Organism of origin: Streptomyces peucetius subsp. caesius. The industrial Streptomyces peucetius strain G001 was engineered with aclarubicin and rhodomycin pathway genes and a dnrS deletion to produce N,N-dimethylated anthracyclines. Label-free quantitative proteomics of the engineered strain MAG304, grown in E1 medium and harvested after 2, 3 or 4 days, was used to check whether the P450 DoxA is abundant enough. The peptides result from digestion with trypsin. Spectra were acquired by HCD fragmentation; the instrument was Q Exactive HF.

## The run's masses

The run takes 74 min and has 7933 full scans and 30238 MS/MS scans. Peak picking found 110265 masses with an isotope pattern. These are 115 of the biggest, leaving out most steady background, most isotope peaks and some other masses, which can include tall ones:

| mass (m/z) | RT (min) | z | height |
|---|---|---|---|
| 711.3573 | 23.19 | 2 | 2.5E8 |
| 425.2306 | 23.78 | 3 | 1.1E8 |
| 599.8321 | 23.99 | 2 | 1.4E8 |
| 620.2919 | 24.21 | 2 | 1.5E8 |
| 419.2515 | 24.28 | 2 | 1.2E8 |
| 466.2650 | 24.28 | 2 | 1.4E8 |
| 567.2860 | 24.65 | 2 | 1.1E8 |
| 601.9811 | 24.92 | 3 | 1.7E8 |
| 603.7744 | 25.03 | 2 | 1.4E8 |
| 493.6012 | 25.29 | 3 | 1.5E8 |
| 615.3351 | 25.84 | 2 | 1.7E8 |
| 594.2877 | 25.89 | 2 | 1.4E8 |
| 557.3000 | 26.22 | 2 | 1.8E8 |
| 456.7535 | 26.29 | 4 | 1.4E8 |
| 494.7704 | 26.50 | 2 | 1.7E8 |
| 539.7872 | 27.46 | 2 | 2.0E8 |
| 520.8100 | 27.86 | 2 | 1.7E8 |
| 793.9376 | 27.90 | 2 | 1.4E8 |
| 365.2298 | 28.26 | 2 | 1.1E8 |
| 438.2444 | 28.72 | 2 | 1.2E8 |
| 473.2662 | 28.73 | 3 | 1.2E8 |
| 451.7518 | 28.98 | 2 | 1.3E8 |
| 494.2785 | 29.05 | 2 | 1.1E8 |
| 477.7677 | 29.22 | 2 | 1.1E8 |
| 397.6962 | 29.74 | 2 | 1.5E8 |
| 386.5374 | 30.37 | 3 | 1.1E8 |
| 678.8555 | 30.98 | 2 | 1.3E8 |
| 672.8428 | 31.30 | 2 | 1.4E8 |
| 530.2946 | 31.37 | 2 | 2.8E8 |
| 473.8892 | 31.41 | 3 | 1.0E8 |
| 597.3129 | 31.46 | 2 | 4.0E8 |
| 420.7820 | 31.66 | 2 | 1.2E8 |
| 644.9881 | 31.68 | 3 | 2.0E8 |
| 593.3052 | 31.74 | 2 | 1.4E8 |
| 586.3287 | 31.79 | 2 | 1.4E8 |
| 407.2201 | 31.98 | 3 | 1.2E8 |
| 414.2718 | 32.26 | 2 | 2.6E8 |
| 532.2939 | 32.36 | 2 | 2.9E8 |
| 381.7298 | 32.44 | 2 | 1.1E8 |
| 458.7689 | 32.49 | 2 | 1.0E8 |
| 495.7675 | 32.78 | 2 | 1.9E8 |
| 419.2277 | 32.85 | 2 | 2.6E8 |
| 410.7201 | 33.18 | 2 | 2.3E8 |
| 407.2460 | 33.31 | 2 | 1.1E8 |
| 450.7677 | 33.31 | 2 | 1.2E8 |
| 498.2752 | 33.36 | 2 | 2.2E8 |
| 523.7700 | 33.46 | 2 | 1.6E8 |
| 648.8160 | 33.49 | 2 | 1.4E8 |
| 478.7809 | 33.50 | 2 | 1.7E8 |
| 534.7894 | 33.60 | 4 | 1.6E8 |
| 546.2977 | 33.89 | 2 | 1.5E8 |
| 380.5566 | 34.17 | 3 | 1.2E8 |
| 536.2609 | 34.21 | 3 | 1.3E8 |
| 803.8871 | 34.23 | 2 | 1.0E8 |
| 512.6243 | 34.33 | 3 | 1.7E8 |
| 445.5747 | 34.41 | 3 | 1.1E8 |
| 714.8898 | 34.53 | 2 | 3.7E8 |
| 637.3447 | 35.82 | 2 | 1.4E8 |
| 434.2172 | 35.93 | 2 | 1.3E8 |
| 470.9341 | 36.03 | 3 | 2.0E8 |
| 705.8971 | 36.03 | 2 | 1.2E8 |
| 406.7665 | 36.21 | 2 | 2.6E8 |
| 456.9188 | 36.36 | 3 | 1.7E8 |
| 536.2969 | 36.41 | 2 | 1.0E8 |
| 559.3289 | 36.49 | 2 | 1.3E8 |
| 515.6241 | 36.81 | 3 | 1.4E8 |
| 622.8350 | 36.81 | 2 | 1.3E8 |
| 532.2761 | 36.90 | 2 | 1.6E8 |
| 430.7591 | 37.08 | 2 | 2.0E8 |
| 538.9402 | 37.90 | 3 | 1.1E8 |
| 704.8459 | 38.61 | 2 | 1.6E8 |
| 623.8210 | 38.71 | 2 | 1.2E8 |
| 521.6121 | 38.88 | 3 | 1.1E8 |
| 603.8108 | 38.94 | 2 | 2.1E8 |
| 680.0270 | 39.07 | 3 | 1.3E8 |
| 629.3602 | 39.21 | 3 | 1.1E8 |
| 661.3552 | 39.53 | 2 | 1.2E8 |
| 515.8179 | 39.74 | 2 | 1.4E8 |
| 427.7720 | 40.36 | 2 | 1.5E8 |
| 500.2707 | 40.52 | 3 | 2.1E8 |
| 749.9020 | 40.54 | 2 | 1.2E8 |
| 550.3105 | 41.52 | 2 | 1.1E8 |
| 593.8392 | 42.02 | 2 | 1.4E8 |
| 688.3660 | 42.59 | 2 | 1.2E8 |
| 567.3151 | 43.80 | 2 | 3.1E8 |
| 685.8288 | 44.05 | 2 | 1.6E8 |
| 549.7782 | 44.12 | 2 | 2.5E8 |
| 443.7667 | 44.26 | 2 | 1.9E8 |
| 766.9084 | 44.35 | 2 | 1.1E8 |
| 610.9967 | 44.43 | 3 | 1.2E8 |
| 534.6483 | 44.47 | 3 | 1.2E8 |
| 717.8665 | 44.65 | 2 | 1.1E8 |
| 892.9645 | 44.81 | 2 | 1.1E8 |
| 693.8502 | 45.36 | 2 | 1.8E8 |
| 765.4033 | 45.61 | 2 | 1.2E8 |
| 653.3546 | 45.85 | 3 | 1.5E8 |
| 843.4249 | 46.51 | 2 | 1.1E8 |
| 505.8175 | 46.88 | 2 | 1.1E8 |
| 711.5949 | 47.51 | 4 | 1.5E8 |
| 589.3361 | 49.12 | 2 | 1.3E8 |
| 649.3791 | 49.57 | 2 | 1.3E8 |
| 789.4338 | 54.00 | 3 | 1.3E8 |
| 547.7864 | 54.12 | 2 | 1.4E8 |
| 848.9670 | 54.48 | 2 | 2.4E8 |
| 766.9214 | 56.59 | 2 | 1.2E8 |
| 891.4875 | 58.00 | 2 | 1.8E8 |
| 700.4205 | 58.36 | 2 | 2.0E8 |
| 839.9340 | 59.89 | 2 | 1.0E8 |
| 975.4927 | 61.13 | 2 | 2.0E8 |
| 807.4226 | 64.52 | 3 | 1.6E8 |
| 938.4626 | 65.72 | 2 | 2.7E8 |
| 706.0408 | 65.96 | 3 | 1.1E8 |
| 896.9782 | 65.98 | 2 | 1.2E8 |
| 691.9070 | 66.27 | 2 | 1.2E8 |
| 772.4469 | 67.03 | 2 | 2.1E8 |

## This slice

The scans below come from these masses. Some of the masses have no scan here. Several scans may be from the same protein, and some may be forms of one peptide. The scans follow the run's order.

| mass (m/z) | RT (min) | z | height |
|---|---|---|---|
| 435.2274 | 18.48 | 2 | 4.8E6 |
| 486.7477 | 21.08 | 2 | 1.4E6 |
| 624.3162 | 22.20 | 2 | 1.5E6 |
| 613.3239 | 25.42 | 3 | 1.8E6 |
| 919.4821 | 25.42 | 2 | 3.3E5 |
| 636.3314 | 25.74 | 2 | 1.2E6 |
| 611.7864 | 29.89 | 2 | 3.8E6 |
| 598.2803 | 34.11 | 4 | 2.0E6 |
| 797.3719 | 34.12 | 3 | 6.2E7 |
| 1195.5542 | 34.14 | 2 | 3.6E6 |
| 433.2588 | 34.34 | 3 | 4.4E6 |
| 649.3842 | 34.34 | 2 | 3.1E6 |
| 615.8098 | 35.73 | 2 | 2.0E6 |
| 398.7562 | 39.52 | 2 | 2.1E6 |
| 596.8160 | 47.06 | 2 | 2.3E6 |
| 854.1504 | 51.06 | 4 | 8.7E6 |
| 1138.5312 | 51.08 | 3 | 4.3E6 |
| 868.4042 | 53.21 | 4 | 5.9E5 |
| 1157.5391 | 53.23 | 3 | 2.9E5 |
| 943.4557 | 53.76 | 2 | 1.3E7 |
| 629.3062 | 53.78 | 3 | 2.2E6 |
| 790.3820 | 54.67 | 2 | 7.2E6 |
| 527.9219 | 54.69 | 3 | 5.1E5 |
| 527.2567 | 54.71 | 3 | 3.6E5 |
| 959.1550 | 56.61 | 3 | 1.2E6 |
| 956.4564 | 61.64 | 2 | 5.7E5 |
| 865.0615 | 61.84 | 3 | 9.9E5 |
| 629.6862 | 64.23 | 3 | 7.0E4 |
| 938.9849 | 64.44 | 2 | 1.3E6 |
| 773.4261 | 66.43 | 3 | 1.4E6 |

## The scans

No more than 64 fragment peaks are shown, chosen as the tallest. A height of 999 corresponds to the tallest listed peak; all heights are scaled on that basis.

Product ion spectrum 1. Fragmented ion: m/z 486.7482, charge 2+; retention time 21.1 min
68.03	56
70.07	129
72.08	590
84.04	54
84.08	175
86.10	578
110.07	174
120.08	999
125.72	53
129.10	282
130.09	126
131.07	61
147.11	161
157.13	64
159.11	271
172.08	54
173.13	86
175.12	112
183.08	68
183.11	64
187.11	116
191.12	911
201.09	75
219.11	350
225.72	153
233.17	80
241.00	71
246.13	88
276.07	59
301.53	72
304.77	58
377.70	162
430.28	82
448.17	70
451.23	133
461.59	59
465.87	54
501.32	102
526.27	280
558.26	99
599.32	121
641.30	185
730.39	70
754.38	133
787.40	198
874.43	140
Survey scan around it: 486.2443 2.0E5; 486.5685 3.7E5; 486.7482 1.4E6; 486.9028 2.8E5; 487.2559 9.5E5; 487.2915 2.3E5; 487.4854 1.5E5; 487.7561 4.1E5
ID: AFLDHNQK 85%
From: AAA ATPase forming ring-shaped complexes (arc, A0ABY6I318)
Ions assigned:
Q-17 immonium 84.04
K-17 immonium 84.08
L/I immonium 86.10
H immonium 110.07
F immonium 120.08
y1-18 129.10
y1-17 130.09
y1 147.11
a2 191.12
b2 219.11
y6(2+) 377.70
y7(2+) 451.23
y4 526.27
y5 641.30
y6 754.38

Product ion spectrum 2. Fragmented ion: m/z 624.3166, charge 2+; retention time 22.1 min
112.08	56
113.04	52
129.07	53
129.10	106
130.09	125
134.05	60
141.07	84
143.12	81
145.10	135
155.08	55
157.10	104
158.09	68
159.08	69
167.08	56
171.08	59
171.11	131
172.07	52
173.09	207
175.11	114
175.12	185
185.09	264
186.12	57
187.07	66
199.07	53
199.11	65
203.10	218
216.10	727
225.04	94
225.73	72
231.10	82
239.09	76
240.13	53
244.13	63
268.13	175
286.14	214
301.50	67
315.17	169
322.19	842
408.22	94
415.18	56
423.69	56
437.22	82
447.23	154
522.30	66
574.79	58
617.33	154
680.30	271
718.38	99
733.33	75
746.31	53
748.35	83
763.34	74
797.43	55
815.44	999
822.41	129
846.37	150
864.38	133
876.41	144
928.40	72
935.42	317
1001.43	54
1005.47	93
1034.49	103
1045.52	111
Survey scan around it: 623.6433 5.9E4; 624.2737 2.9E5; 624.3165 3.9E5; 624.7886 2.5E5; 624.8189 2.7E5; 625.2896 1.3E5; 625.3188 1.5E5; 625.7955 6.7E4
ID: TTTEPTGISANR 99%
Ions assigned:
y1-17 158.09
a2 175.11
y1 175.12
b2-18 185.09
b2 203.10
b3-18 286.14
y8(2+) 408.22
b4-18 415.18
y4 447.23
y6 617.33
y7 718.38
y8-18 797.43
y8 815.44
y10 1045.52

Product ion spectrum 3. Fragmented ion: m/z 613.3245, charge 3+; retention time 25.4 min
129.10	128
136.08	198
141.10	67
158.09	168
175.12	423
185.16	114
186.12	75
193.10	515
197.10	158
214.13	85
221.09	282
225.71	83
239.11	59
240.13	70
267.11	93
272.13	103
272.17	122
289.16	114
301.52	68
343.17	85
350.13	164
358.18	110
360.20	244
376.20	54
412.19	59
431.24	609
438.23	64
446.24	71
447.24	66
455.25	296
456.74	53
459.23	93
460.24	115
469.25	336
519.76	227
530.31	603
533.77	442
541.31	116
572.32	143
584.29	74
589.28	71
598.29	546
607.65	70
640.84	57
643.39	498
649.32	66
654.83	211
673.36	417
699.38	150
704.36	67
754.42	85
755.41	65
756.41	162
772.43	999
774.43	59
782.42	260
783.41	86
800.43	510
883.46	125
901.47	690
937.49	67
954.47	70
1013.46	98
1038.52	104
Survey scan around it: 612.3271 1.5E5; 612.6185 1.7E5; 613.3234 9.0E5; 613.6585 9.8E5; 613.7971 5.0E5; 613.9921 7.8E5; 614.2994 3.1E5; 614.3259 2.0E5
ID: GRVVETGTHEELVAAGGR 99%
Ions assigned:
y1-17 158.09
y1 175.12
b2-17 197.10
b2 214.13
TH internal 239.11
HE internal 267.11
y3-17 272.13
y3 289.16
y4-17 343.17
y4 360.20
y5 431.24
b9-18(2+) 460.24
b9(2+) 469.25
y10(2+) 519.76
y6 530.31
b10(2+) 533.77
b5 541.31
b11-18(2+) 589.28
b11(2+) 598.29
y7 643.39
y13(2+) 649.32
b12(2+) 654.83
b7 699.38
b13(2+) 704.36
y8-18 754.42
y8-17 755.41
y8 772.43
b8-18 782.42
b8 800.43
y9-18 883.46
y9 901.47
b9 937.49
y10 1038.52

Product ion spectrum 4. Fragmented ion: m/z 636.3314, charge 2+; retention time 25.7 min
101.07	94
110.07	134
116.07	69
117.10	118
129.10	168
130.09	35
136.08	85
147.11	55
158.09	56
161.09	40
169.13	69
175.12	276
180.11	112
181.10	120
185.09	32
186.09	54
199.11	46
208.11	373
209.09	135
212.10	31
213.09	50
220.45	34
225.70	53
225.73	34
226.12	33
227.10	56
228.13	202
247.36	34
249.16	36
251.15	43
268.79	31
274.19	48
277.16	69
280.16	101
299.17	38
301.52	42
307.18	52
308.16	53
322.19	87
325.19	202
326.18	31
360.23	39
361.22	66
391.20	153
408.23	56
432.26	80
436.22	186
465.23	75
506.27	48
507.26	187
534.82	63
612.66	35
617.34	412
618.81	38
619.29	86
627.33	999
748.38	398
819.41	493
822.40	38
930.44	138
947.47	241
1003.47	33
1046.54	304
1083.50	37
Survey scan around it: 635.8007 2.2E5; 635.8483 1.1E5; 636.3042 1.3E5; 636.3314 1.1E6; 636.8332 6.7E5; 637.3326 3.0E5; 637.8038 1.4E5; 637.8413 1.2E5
ID: QPVQAMGQASVR 99%
From: LacI family transcriptional regulator (OGH68_28775, A0ABY6IDW0)
Ions assigned:
a1 101.07
y1-17 158.09
y1 175.12
GQ internal 186.09
b2-18 208.11
b2-17 209.09
b2 226.12
VQ internal 228.13
y2 274.19
VQA internal 299.17
b3-18 307.18
b3-17 308.16
b3 325.19
y3 361.22
y4 432.26
b4-17 436.22
y9-18(2+) 465.23
b5-17 507.26
y6 617.34
p-18(2+) 627.33
y7 748.38
y8 819.41
y9-17 930.44
y9 947.47
y10 1046.54

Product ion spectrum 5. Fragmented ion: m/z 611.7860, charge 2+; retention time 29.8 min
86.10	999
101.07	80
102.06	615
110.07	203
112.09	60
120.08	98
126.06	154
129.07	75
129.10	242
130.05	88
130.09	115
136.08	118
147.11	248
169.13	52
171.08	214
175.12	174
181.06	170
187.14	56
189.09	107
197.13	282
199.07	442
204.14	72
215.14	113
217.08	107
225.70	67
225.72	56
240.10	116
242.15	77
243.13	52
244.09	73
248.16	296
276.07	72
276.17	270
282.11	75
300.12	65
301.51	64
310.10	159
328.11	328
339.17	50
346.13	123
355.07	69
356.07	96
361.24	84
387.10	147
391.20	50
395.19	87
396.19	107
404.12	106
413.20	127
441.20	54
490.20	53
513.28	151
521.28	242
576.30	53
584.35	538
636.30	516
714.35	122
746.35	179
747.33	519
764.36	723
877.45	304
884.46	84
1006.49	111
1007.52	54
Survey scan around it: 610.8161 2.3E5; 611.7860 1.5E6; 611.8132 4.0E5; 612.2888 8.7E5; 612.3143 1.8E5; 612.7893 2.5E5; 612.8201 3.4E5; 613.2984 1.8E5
ID: ESEIQDC[+57.0215]LTK 99%
From: DUF2771 domain-containing protein (OGH68_16170, A0ABY6I9G3)
Ions assigned:
L/I immonium 86.10
Q immonium 101.07
a1 102.06
y1-18 129.10
y1-17 130.09
y1 147.11
LT-28 internal 187.14
a2 189.09
LT-18 internal 197.13
b2-18 199.07
LT internal 215.14
b2 217.08
IQ internal 242.15
EI internal 243.13
QD internal 244.09
y2 248.16
DC[+57.0215] internal 276.07
b3-18 328.11
b3 346.13
y3 361.24
QDC[+57.0215] internal 404.12
b4-18 441.20
DC[+57.0215]LT internal 490.20
y4 521.28
y5 636.30
y6-18 746.35
y6-17 747.33
y6 764.36
y7 877.45
y8 1006.49

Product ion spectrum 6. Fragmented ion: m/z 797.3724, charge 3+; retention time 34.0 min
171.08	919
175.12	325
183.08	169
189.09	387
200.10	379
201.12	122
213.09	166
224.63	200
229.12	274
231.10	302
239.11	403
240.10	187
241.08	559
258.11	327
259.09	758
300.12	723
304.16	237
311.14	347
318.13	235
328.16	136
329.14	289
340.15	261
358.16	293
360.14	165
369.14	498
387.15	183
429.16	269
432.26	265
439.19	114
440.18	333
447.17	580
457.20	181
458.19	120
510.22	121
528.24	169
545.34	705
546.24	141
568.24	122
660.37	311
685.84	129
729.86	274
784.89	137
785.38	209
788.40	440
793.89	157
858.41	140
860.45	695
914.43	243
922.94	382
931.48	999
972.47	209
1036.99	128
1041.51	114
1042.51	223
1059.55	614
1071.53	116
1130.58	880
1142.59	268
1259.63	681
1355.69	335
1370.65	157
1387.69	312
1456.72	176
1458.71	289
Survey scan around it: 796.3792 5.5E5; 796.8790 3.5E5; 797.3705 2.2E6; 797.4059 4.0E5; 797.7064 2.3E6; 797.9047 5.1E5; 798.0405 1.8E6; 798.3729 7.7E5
ID: STEEVEEQAQEAQAAEDLKER 99%
Ions assigned:
b2-18 171.08
y1 175.12
b2 189.09
QA internal 200.10
EV-28 internal 201.12
TE-18 internal 213.09
EV internal 229.12
TE internal 231.10
EQ-18 internal 240.10
EE-18 internal 241.08
EQ internal 258.11
EE internal 259.09
b3-18 300.12
y2 304.16
EQA-18 internal 311.14
b3 318.13
QAQ internal 328.16
EQA internal 329.14
EEV-18 internal 340.15
EEV internal 358.16
TEE internal 360.14
EEQ-18 internal 369.14
EEQ internal 387.15
b4-18 429.16
y3 432.26
b4 447.17
EQAQ internal 457.20
EEQA internal 458.19
b5-18 528.24
y4 545.34
b5 546.24
y5 660.37
y12-17(2+) 685.84
y13(2+) 729.86
y14-18(2+) 784.89
y14-17(2+) 785.38
y14(2+) 793.89
y15(2+) 858.41
y7 860.45
y16-17(2+) 914.43
y16(2+) 922.94
y8 931.48
y17(2+) 972.47
y18(2+) 1036.99
y9-17 1042.51
y9 1059.55
y10 1130.58
y11 1259.63
y12-17 1370.65
y12 1387.69
y13 1458.71

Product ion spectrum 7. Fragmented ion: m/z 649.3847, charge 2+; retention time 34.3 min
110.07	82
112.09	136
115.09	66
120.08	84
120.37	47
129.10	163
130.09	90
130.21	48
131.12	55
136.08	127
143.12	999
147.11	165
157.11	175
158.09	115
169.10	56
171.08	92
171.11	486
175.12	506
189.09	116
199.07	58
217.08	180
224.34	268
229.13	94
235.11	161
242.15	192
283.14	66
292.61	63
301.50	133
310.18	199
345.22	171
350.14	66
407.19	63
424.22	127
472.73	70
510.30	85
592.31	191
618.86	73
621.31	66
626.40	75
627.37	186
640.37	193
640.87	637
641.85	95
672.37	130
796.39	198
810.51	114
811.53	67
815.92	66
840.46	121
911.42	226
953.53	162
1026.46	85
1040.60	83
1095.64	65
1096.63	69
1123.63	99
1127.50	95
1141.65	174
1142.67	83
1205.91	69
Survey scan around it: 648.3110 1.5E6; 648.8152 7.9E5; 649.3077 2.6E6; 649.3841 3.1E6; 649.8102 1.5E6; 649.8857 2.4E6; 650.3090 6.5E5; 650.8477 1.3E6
ID: RTTELAPALVAR 99%
Ions assigned:
R-17 immonium 112.09
y1-18 157.11
y1-17 158.09
y1 175.12
y2-17 229.13
y3 345.22
y6 626.40
p-18(2+) 640.37
p-17(2+) 640.87
b6 672.37
y8 810.51
b8 840.46
b9 953.53
y10 1040.60
a11 1095.64
b11 1123.63
y11 1141.65

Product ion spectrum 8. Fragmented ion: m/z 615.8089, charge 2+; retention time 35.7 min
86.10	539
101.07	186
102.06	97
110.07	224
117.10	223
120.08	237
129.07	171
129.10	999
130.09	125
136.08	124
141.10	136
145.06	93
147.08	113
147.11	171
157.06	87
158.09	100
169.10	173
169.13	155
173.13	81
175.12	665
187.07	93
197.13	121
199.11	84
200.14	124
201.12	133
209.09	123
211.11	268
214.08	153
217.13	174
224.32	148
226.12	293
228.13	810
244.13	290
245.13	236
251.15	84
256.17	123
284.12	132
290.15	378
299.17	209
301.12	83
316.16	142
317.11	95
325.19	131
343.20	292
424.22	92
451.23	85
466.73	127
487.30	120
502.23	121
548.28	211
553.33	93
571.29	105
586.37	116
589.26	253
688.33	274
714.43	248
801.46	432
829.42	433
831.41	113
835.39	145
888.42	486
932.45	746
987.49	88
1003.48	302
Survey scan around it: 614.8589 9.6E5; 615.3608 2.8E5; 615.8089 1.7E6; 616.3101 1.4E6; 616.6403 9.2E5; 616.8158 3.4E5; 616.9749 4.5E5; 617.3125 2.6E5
ID: VQAPFVSPDDR 99%
From: LacI family transcriptional regulator (OGH68_28775, A0ABY6IDW0)
Ions assigned:
Q immonium 101.07
F immonium 120.08
y1-17 158.09
y1 175.12
a2 200.14
b2-17 211.11
b2 228.13
y2 290.15
b3 299.17
APF internal 316.16
y8(2+) 466.73
y4 502.23
y5 589.26
y6 688.33
y7 835.39
y8 932.45
y9 1003.48

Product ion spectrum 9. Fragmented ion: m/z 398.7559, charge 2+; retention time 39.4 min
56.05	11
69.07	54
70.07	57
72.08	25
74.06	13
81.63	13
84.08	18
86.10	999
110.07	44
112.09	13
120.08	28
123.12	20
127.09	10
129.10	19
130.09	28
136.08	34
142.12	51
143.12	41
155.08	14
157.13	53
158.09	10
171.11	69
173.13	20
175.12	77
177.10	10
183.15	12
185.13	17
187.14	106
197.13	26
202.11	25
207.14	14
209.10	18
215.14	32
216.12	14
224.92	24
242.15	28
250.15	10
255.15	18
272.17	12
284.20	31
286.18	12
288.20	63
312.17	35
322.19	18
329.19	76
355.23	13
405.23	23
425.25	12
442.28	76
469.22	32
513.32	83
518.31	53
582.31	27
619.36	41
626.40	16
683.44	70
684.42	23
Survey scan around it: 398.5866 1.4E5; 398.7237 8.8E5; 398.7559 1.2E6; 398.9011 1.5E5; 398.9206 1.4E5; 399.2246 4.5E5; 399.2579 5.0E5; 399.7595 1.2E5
ID: IGLALGPR 99%
From: LacI family transcriptional regulator (OGH68_28775, A0ABY6IDW0)
Ions assigned:
P immonium 70.07
L/I immonium 86.10
R-17 immonium 112.09
GP-28 internal 127.09
a2 143.12
GP internal 155.08
LA-28 internal 157.13
y1-17 158.09
b2 171.11
y1 175.12
LA internal 185.13
GLA internal 242.15
y2-17 255.15
y2 272.17
b3 284.20
y3-17 312.17
y3 329.19
b4 355.23
y4-17 425.25
y4 442.28
y5 513.32
y6 626.40

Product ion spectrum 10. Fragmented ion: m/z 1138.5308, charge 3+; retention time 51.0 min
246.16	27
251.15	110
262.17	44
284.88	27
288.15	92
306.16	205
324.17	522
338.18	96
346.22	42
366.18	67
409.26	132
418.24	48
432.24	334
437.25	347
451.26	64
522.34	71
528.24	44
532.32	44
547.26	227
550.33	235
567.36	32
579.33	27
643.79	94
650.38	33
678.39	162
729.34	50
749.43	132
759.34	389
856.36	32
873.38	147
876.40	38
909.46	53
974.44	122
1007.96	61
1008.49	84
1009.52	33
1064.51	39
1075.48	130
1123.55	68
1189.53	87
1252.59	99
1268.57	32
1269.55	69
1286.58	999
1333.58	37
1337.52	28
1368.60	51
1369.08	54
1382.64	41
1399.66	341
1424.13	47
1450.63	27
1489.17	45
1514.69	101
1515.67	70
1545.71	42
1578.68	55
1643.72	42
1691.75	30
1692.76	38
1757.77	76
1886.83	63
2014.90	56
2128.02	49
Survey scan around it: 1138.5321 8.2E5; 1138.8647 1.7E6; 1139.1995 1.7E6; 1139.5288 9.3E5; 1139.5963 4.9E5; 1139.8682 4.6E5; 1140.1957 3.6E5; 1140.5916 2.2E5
ID: VSHLLQAC[+57.0215]VDEFKENEDLPNTTNPDDWAR 99%
From: AAA ATPase forming ring-shaped complexes (arc, A0ABY6I318)
Ions assigned:
y2 246.16
HL internal 251.15
b3-18 306.16
b3 324.17
SHL internal 338.18
a4 409.26
y3 432.24
b4 437.25
SHLL internal 451.26
a5 522.34
PNTTN internal 528.24
b5-18 532.32
y4 547.26
b5 550.33
y11(2+) 643.79
b6 678.39
b7 749.43
y6 759.34
y7-17 856.36
y7 873.38
b8 909.46
y8 974.44
b17(2+) 1007.96
b18(2+) 1064.51
y9 1075.48
b10 1123.55
y10 1189.53
b11 1252.59
y11-18 1268.57
y11-17 1269.55
y11 1286.58
y23(2+) 1368.60
b12-17 1382.64
b12 1399.66
y24-17(2+) 1424.13
y25(2+) 1489.17
y13 1514.69
y26(2+) 1545.71
y14 1643.72
y15 1757.77
y16 1886.83
b17 2014.90
b18 2128.02

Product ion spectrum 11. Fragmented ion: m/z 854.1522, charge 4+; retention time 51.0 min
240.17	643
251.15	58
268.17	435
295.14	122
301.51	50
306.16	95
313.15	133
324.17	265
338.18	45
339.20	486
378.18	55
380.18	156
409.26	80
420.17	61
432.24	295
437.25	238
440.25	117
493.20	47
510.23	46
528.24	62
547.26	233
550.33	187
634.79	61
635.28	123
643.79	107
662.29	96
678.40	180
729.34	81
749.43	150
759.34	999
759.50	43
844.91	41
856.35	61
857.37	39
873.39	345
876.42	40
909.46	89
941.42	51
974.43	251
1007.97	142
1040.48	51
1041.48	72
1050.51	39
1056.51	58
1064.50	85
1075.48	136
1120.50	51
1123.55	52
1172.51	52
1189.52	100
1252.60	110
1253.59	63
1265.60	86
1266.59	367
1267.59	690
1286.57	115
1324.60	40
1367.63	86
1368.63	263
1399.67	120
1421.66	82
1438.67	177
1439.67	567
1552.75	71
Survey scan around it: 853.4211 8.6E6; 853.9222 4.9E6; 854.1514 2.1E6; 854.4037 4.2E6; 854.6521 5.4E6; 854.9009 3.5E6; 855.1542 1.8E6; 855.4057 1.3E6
Same neutral mass as scan 10, in a different charge state and at about the same time. Recurring here: scan 10's y4, y6, y7, y8, y9, y10, y11 and y11(2+).
ID: VSHLLQAC[+57.0215]VDEFKENEDLPNTTNPDDWAR 99%
From: AAA ATPase forming ring-shaped complexes (arc, A0ABY6I318)
Ions assigned:
HL internal 251.15
PNT-18 internal 295.14
b3-18 306.16
PNT internal 313.15
b3 324.17
SHL internal 338.18
y6(2+) 380.18
a4 409.26
y3 432.24
b4 437.25
PNTTN internal 528.24
y4 547.26
b5 550.33
y11-18(2+) 634.79
y11-17(2+) 635.28
y11(2+) 643.79
y5 662.29
b6 678.40
b7 749.43
y6 759.34
y7-17 856.35
y7 873.39
b8 909.46
y8 974.43
b17(2+) 1007.97
b18(2+) 1064.50
y9 1075.48
b10 1123.55
y10-17 1172.51
y10 1189.52
b11 1252.60
y11 1286.57
b24-18(2+) 1367.63
b12 1399.67

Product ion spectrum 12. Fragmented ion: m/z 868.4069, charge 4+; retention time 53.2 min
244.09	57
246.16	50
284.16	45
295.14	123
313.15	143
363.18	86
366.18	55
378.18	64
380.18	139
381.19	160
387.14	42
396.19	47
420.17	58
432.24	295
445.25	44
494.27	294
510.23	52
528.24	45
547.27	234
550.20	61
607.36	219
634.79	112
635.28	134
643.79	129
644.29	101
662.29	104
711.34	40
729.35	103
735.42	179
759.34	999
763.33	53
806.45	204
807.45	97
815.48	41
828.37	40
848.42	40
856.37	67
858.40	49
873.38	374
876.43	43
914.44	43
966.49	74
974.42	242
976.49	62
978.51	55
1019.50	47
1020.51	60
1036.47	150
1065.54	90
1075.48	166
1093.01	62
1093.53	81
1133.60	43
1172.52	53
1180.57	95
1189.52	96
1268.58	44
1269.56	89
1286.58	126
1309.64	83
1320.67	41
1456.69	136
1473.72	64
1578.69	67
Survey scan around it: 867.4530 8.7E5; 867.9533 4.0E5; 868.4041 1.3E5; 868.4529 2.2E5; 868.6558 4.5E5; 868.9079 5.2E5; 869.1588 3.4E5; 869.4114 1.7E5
Compared with scan 11, the neutral mass is about 57.02 Da heavier. The peaks in common include that scan's y5, y6, y6(2+), y7, y9, y10, y11 and y11(2+). Shifted by that mass: that scan's b3 to 381.19, b4 to 494.27, b5 to 607.36, b6 to 735.42, b7 to 806.45.
ID: [+57.0215]-VSHLLQAC[+57.0215]VDEFKENEDLPNTTNPDDWAR 55%; or VSH[+57.0215]LLQAC[+57.0215]VDEFKENEDLPNTTNPDDWAR 15%
The peaks do not settle the modification site.
From: AAA ATPase forming ring-shaped complexes (arc, A0ABY6I318), if the peptide is right
Ions assigned for the leading candidate:
EN internal 244.09
y2 246.16
PNT-18 internal 295.14
PNT internal 313.15
b3-18 363.18
y6(2+) 380.18
b3 381.19
y3 432.24
b4 494.27
PNTTN internal 528.24
y4 547.27
b5 607.36
y11-18(2+) 634.79
y11-17(2+) 635.28
y11(2+) 643.79
y5-18 644.29
y5 662.29
b6 735.42
y6 759.34
b7 806.45
b14-18(2+) 848.42
y7 873.38
b15(2+) 914.44
b8 966.49
b17(2+) 1036.47
b9 1065.54
y9 1075.48
b18(2+) 1093.01
b10 1180.57
y10 1189.52
y11-18 1268.58
y11-17 1269.56
y11 1286.58
b11 1309.64
b12 1456.69

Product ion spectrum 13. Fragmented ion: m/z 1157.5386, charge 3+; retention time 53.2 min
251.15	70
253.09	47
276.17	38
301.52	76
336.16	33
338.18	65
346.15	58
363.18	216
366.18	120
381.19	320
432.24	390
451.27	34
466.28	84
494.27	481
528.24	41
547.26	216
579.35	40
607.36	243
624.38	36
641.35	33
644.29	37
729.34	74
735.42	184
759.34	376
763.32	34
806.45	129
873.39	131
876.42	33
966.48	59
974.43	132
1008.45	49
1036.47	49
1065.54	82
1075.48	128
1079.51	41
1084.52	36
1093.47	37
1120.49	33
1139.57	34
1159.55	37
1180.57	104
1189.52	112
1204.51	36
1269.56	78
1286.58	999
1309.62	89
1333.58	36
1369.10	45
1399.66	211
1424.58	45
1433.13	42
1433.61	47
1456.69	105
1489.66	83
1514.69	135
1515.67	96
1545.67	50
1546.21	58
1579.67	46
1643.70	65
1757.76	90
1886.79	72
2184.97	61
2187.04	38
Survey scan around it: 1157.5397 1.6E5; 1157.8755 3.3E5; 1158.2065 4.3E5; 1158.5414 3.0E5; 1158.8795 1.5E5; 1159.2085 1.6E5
Compared with scan 11, this peptide measures about 57.01 Da heavier. Shared peaks include scan 11's y3, y4, y6, y7, y8, y9, y10 and y11. Shifted by that mass: scan 11's b3 to 381.19, b4 to 494.27, b5 to 607.36, b6 to 735.42, b7 to 806.45.
ID: [+57.0215]-VSHLLQAC[+57.0215]VDEFKENEDLPNTTNPDDWAR 60%; or VSH[+57.0215]LLQAC[+57.0215]VDEFKENEDLPNTTNPDDWAR 10%
The peaks do not settle the modification site.
From: AAA ATPase forming ring-shaped complexes (arc, A0ABY6I318), if the peptide is right
Ions assigned for the leading candidate:
HL internal 251.15
FK internal 276.17
SHL internal 338.18
b3-18 363.18
b3 381.19
y3 432.24
a4 466.28
b4 494.27
PNTTN internal 528.24
y4 547.26
b5 607.36
b6 735.42
y6 759.34
b7 806.45
y7 873.39
b8 966.48
y8 974.43
b17(2+) 1036.47
b9 1065.54
y9 1075.48
b10 1180.57
y10 1189.52
y11-17 1269.56
y11 1286.58
b11 1309.62
y12 1399.66
b12 1456.69
y13 1514.69
y15 1757.76
y16 1886.79

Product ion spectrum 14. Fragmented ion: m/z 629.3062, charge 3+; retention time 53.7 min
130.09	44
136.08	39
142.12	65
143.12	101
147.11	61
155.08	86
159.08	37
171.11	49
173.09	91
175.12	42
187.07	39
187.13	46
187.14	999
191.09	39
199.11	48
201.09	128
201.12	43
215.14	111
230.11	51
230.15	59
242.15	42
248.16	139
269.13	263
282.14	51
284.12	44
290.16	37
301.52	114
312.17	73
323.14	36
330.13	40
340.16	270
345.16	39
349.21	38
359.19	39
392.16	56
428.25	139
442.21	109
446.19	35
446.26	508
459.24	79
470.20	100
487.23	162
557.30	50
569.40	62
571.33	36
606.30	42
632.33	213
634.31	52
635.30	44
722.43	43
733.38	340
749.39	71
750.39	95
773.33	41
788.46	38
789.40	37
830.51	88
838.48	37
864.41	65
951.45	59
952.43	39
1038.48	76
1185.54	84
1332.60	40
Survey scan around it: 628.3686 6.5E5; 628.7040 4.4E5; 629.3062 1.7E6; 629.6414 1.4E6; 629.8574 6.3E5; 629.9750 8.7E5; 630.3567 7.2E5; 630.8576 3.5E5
ID: TIPGNAFFSSMTGEPTTK 99%
From: DUF2771 domain-containing protein (OGH68_16170, A0ABY6I9G3)
Ions assigned:
y1-17 130.09
y1 147.11
PG internal 155.08
TG internal 159.08
PT-28 internal 171.11
GE internal 187.07
a2 187.14
PT internal 199.11
b2 215.14
y2-18 230.15
y2 248.16
PGN internal 269.13
GEP internal 284.12
PGNA internal 340.16
y3 349.21
y4-18 428.25
y4 446.26
PGNAF internal 487.23
y5-18 557.30
y6 632.33
y7 733.38
y8 864.41
y9 951.45
y10 1038.48
y11 1185.54
y12 1332.60

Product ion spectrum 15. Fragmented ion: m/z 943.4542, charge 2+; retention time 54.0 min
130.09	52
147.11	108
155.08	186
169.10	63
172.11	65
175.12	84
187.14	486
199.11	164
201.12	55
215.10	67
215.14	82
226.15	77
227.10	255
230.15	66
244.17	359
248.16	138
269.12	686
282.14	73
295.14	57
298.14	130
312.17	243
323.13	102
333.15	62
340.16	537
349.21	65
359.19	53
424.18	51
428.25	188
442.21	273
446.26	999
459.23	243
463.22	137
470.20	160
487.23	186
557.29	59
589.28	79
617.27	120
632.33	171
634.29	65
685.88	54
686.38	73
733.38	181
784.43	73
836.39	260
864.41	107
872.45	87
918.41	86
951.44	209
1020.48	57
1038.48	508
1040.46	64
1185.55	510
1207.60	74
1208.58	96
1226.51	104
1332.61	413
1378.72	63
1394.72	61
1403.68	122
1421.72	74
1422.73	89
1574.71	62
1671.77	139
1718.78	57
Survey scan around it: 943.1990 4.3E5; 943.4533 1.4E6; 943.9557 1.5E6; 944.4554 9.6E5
The same neutral mass as scan 14, at another charge and at about the same time. Recurring here: scan 14's y4, y6, y7, y8, y9, y10, y11 and y12.
ID: TIPGNAFFSSMTGEPTTK 99%
From: DUF2771 domain-containing protein (OGH68_16170, A0ABY6I9G3)
Ions assigned:
y1-17 130.09
y1 147.11
PG internal 155.08
a2 187.14
PT internal 199.11
b2 215.14
EP internal 227.10
y2-18 230.15
y2 248.16
PGN internal 269.12
NAF internal 333.15
PGNA internal 340.16
y3 349.21
y4-18 428.25
y4 446.26
PGNAF internal 487.23
y5-18 557.29
y6 632.33
y7 733.38
y16(2+) 836.39
y8 864.41
y9 951.44
y10-18 1020.48
y10 1038.48
y11 1185.55
y12 1332.61
y15 1574.71
y16 1671.77

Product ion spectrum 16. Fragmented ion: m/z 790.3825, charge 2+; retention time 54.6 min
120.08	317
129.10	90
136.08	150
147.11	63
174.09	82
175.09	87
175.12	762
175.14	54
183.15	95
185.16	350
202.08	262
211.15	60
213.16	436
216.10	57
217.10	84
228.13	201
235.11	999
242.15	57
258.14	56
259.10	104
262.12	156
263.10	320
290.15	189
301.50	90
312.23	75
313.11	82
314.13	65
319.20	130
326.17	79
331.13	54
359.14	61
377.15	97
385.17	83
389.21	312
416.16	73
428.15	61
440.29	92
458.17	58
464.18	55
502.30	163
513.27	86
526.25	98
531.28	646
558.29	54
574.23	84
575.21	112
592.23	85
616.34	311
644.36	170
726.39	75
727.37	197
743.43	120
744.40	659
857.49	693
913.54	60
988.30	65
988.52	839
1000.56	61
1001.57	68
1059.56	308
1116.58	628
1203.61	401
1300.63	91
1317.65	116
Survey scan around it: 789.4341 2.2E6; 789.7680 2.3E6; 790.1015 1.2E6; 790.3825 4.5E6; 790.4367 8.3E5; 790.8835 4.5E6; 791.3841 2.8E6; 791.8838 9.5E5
ID: DFNSGAMIQNIVDR 99%
From: AAA ATPase forming ring-shaped complexes (arc, A0ABY6I318)
Ions assigned:
F immonium 120.08
NS-28 internal 174.09
y1 175.12
NS internal 202.08
SGA internal 216.10
NI internal 228.13
a2 235.11
IQ internal 242.15
NSG internal 259.10
FN internal 262.12
b2 263.10
y2 290.15
b3-18 359.14
b3 377.15
y3 389.21
b4 464.18
y4 502.30
b6-18 574.23
b6-17 575.21
b6 592.23
y5 616.34
y6-18 726.39
y6-17 727.37
y6 744.40
y7 857.49
y8 988.52
y9 1059.56
y10 1116.58
y11 1203.61
y12-17 1300.63
y12 1317.65
Probably mixed in: IVVQPLDAEQTTASGLVIPDTAK [z=3] - y1 147.11, b2 213.16, b3 312.23, y3 319.20, b4 440.29, y5 531.28, y6 644.36, y7 743.43, y9 913.54, y10 1000.56

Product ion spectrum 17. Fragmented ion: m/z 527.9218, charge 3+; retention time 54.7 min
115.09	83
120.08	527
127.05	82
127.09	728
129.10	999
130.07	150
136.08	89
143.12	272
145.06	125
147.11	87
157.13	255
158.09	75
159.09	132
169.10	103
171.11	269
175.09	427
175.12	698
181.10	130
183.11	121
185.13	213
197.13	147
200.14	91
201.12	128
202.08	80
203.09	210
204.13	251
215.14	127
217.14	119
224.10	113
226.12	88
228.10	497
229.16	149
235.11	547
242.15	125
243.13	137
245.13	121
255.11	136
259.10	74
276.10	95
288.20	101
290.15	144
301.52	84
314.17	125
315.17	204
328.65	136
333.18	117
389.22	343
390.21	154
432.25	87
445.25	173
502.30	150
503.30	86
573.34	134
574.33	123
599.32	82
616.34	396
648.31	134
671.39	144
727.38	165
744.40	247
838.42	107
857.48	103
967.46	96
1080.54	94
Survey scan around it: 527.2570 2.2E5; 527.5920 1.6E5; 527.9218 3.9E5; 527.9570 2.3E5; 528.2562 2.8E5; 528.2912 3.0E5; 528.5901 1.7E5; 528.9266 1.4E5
ID: DFN[+0.9840]SGAMIQNIVDR selected as M+1 75%; or DFNSGAMIQNIVDR selected as M+2 15%
Either deamidation, or the instrument picked a heavier isotope.
From: AAA ATPase forming ring-shaped complexes (arc, A0ABY6I318)
Ions assigned for the leading candidate:
F immonium 120.08
y1-17 158.09
y1 175.12
a2 235.11
y2 290.15
y3 389.22
y5-17 599.32
y5 616.34
y6-17 727.38
y6 744.40
y7 857.48

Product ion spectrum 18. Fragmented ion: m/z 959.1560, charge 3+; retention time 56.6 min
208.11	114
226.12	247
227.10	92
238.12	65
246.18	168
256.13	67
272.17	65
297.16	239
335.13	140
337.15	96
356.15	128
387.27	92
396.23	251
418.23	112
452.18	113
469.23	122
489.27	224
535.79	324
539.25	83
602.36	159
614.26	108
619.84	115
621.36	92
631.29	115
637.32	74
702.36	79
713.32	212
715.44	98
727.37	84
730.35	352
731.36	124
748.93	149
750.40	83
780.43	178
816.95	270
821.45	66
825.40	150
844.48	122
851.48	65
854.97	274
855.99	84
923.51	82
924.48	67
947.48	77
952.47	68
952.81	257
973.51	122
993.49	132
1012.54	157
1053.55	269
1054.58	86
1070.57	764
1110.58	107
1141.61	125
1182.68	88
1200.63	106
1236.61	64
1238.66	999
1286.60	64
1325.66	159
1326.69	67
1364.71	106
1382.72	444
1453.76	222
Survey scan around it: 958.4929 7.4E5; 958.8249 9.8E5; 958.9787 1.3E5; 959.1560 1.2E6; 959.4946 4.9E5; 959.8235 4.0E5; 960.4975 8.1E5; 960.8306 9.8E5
ID: GNYPQAVSIEGTSVAGSPSPEELLAGDVK selected as M+3 90%
Ions assigned:
y2 246.18
PQA internal 297.16
b3 335.13
PEE internal 356.15
PQAV internal 396.23
y4 418.23
y5 489.27
y10(2+) 535.79
y6 602.36
b6-17 614.26
b6 631.29
a7 702.36
b7-17 713.32
y7 715.44
b7 730.35
y8 844.48
p-17(3+) 952.47
p-17(3+)+i 952.81
y9 973.51
y10-17 1053.55
y10 1070.57
b13-18 1286.60

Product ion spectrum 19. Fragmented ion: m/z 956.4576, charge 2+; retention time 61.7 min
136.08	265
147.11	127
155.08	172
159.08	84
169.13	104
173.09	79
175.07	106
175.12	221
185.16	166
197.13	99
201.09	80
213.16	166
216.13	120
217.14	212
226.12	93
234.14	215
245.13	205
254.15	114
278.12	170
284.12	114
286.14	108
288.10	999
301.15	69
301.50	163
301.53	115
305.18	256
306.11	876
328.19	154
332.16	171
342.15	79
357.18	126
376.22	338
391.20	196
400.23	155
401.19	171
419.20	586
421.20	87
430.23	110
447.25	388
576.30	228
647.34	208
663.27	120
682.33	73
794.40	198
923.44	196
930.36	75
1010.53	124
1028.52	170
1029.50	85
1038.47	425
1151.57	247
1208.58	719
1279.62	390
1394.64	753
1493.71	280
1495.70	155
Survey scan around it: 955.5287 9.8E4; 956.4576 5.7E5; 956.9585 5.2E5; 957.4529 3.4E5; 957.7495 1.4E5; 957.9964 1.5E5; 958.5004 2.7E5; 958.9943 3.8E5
ID: SSMLVDAGLDEFAEAAASK 99%
Ions assigned:
y1 147.11
AS internal 159.08
AE-28 internal 173.09
b2 175.07
LV-28 internal 185.16
AE internal 201.09
LV internal 213.16
y2-18 216.13
ML-28 internal 217.14
y2 234.14
ML internal 245.13
a3 278.12
VDA internal 286.14
b3-18 288.10
AAAS internal 301.15
y3 305.18
b3 306.11
LVD internal 328.19
SML internal 332.16
DAGL internal 357.18
y4 376.22
a4 391.20
b4-18 401.19
b4 419.20
y5-17 430.23
y5 447.25
y6 576.30
y7 647.34
y8 794.40
y9 923.44
y10 1038.47
y11 1151.57
y12 1208.58
y13 1279.62
y14 1394.64
y15 1493.71

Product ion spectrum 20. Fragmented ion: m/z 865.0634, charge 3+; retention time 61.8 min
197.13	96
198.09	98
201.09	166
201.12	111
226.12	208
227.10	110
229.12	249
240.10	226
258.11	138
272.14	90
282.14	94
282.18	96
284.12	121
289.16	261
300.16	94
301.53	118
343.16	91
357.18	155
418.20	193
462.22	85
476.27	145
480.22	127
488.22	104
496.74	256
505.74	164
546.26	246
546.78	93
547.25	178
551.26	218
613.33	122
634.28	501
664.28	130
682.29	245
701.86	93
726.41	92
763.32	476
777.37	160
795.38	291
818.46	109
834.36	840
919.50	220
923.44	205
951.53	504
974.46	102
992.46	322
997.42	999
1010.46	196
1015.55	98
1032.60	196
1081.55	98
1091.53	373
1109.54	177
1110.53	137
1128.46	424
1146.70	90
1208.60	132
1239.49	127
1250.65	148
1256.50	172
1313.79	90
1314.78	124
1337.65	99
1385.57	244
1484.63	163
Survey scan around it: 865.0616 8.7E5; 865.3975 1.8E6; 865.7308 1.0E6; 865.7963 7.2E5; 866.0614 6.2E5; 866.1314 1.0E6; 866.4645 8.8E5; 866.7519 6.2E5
ID: EAAAHAMIQSVVEQMYAESEENR 99%
From: AAA ATPase forming ring-shaped complexes (arc, A0ABY6I318)
Ions assigned:
b2 201.09
VE-28 internal 201.12
VE internal 229.12
EQ-18 internal 240.10
EQ internal 258.11
y2-17 272.14
y2 289.16
b4 343.16
VEQ internal 357.18
y3 418.20
b9(2+) 462.22
b5 480.22
b10-18(2+) 496.74
b10(2+) 505.74
b11-18(2+) 546.26
y4 547.25
b6 551.26
y5 634.28
b7-18 664.28
b7 682.29
y6 763.32
b8-18 777.37
b8 795.38
y7 834.36
b9 923.44
b10-18 992.46
y8 997.42
b10 1010.46
a11 1081.55
b11-18 1091.53
b11 1109.54
y9 1128.46
b12 1208.60
y10-17 1239.49
b13 1337.65
y11 1385.57
y12 1484.63

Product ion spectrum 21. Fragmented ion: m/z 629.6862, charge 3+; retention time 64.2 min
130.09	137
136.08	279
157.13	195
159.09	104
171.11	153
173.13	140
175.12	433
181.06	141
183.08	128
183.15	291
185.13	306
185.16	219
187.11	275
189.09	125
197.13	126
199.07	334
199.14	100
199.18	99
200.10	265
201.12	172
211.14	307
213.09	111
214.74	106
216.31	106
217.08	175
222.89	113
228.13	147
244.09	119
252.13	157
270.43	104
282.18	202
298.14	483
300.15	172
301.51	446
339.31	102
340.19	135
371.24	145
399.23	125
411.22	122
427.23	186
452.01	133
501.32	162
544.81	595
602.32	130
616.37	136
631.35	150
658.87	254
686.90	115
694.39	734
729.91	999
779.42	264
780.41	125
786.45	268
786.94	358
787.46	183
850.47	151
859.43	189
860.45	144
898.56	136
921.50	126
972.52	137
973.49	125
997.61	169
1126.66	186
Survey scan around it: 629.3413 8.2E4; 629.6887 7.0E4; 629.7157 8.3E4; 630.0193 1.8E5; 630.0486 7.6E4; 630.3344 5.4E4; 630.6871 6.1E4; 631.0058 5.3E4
ID: ESVLAALDVLGYERPVR 99%
From: LacI family transcriptional regulator (OGH68_28775, A0ABY6IDW0)
Ions assigned:
Y immonium 136.08
y1 175.12
a2 189.09
b2-18 199.07
b2 217.08
b3-18 298.14
ALD internal 300.15
y3 371.24
ALDV internal 399.23
b4-18 411.22
y9(2+) 544.81
y10(2+) 602.32
y11(2+) 658.87
y12(2+) 694.39
y13(2+) 729.91
y14(2+) 786.45
y8-17 972.52

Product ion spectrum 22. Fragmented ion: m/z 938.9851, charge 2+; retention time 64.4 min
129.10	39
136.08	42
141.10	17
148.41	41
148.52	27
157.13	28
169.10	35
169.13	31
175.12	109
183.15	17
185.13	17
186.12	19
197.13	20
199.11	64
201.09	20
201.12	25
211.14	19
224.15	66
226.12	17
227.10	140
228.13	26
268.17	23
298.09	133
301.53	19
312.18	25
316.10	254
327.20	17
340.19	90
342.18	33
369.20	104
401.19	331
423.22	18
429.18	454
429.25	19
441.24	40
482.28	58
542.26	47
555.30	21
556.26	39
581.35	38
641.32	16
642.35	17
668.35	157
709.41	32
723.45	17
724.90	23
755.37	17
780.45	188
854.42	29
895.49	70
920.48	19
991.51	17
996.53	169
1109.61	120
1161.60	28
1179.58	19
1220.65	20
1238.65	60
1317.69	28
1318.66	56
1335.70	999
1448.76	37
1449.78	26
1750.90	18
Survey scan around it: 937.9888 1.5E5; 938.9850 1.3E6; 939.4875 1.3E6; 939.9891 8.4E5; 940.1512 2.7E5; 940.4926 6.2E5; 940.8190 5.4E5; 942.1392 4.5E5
ID: C[+39.9949]TALLPELTDAQVIGHR 70%
Ions assigned:
AL-28 internal 157.13
y1 175.12
LP-28 internal 183.15
AL internal 185.13
PE-28 internal 199.11
LP internal 211.14
PE internal 227.10
QV internal 228.13
b3-18 298.09
b3 316.10
LPE internal 340.19
y3 369.20
a4 401.19
b4 429.18
y4 482.28
b5 542.26
y10(2+) 555.30
PELTD internal 556.26
y5 581.35
y12(2+) 668.35
y6 709.41
y13(2+) 724.90
y7 780.45
y8 895.49
y9 996.53
y10 1109.61
y11-18 1220.65
y11 1238.65
y12-18 1317.69
y12 1335.70

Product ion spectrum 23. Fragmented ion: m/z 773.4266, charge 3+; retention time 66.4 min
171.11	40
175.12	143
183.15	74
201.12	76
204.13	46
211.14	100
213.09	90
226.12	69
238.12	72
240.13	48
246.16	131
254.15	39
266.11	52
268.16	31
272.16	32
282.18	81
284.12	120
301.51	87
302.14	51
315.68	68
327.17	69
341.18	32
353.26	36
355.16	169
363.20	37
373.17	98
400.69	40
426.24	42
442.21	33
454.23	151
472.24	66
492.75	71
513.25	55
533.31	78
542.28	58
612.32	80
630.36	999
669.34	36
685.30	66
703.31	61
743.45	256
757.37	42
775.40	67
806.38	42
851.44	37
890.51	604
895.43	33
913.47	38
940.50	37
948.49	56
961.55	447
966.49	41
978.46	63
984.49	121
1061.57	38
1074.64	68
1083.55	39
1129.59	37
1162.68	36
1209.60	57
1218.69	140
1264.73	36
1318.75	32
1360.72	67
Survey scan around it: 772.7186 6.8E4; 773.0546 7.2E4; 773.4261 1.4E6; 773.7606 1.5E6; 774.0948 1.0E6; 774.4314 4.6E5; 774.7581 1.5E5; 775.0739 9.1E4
ID: no peptide assigned

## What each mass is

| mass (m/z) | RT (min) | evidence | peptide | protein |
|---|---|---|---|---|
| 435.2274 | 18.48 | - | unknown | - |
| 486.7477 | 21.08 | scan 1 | AFLDHNQK | arc |
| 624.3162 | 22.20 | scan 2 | TTTEPTGISANR | - |
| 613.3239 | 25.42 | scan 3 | GRVVETGTHEELVAAGGR | - |
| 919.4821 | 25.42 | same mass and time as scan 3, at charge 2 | GRVVETGTHEELVAAGGR | - |
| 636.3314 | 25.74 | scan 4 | QPVQAMGQASVR | LacI family transcriptional regulator (A0ABY6IDW0) |
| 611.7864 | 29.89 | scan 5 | ESEIQDC[+57.0215]LTK | DUF2771 domain-containing protein (A0ABY6I9G3) |
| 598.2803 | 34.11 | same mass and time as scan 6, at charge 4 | STEEVEEQAQEAQAAEDLKER | - |
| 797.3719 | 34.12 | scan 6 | STEEVEEQAQEAQAAEDLKER | - |
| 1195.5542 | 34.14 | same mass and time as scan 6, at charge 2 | STEEVEEQAQEAQAAEDLKER | - |
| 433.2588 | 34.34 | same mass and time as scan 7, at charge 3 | RTTELAPALVAR | - |
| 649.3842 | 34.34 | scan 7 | RTTELAPALVAR | - |
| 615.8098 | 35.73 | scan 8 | VQAPFVSPDDR | LacI family transcriptional regulator (A0ABY6IDW0) |
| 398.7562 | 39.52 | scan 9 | IGLALGPR | LacI family transcriptional regulator (A0ABY6IDW0) |
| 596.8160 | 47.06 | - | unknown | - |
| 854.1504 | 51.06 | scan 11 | VSHLLQAC[+57.0215]VDEFKENEDLPNTTNPDDWAR | arc |
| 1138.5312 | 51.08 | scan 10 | VSHLLQAC[+57.0215]VDEFKENEDLPNTTNPDDWAR | arc |
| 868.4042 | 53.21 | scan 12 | [+57.0215]-VSHLLQAC[+57.0215]VDEFKENEDLPNTTNPDDWAR (uncertain) | arc, if the peptide is right |
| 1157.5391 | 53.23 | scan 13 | [+57.0215]-VSHLLQAC[+57.0215]VDEFKENEDLPNTTNPDDWAR (uncertain) | arc, if the peptide is right |
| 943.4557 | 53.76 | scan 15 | TIPGNAFFSSMTGEPTTK | DUF2771 domain-containing protein (A0ABY6I9G3) |
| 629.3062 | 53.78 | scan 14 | TIPGNAFFSSMTGEPTTK | DUF2771 domain-containing protein (A0ABY6I9G3) |
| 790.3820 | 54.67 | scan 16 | DFNSGAMIQNIVDR | arc |
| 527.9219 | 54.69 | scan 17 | DFN[+0.9840]SGAMIQNIVDR selected as M+1 (uncertain) | arc |
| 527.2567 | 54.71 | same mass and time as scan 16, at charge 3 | DFNSGAMIQNIVDR | arc |
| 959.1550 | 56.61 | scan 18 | GNYPQAVSIEGTSVAGSPSPEELLAGDVK selected as M+3 | - |
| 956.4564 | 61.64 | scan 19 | SSMLVDAGLDEFAEAAASK | - |
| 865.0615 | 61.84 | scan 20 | EAAAHAMIQSVVEQMYAESEENR | arc |
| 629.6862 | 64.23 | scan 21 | ESVLAALDVLGYERPVR | LacI family transcriptional regulator (A0ABY6IDW0) |
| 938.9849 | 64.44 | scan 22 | C[+39.9949]TALLPELTDAQVIGHR (uncertain) | - |
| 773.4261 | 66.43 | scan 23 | unknown | - |

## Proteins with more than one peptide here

- Scans 1, 10, 11, 16, 17 and 20: 4 peptides of AAA ATPase forming ring-shaped complexes (arc, A0ABY6I318). These scans cover residues 450-472, 490-503, 511-518 and 522-550 of its 588 residues. Scans 12 and 13 may belong here too.
- Scans 4, 8, 9 and 21: 4 peptides of LacI family transcriptional regulator (OGH68_28775, A0ABY6IDW0). These scans cover residues 35-51, 154-164, 182-189 and 294-305 of its 344 residues.
- Scans 5, 14 and 15: 2 peptides of DUF2771 domain-containing protein (OGH68_16170, A0ABY6I9G3). These scans cover residues 62-71 and 118-135 of its 159 residues.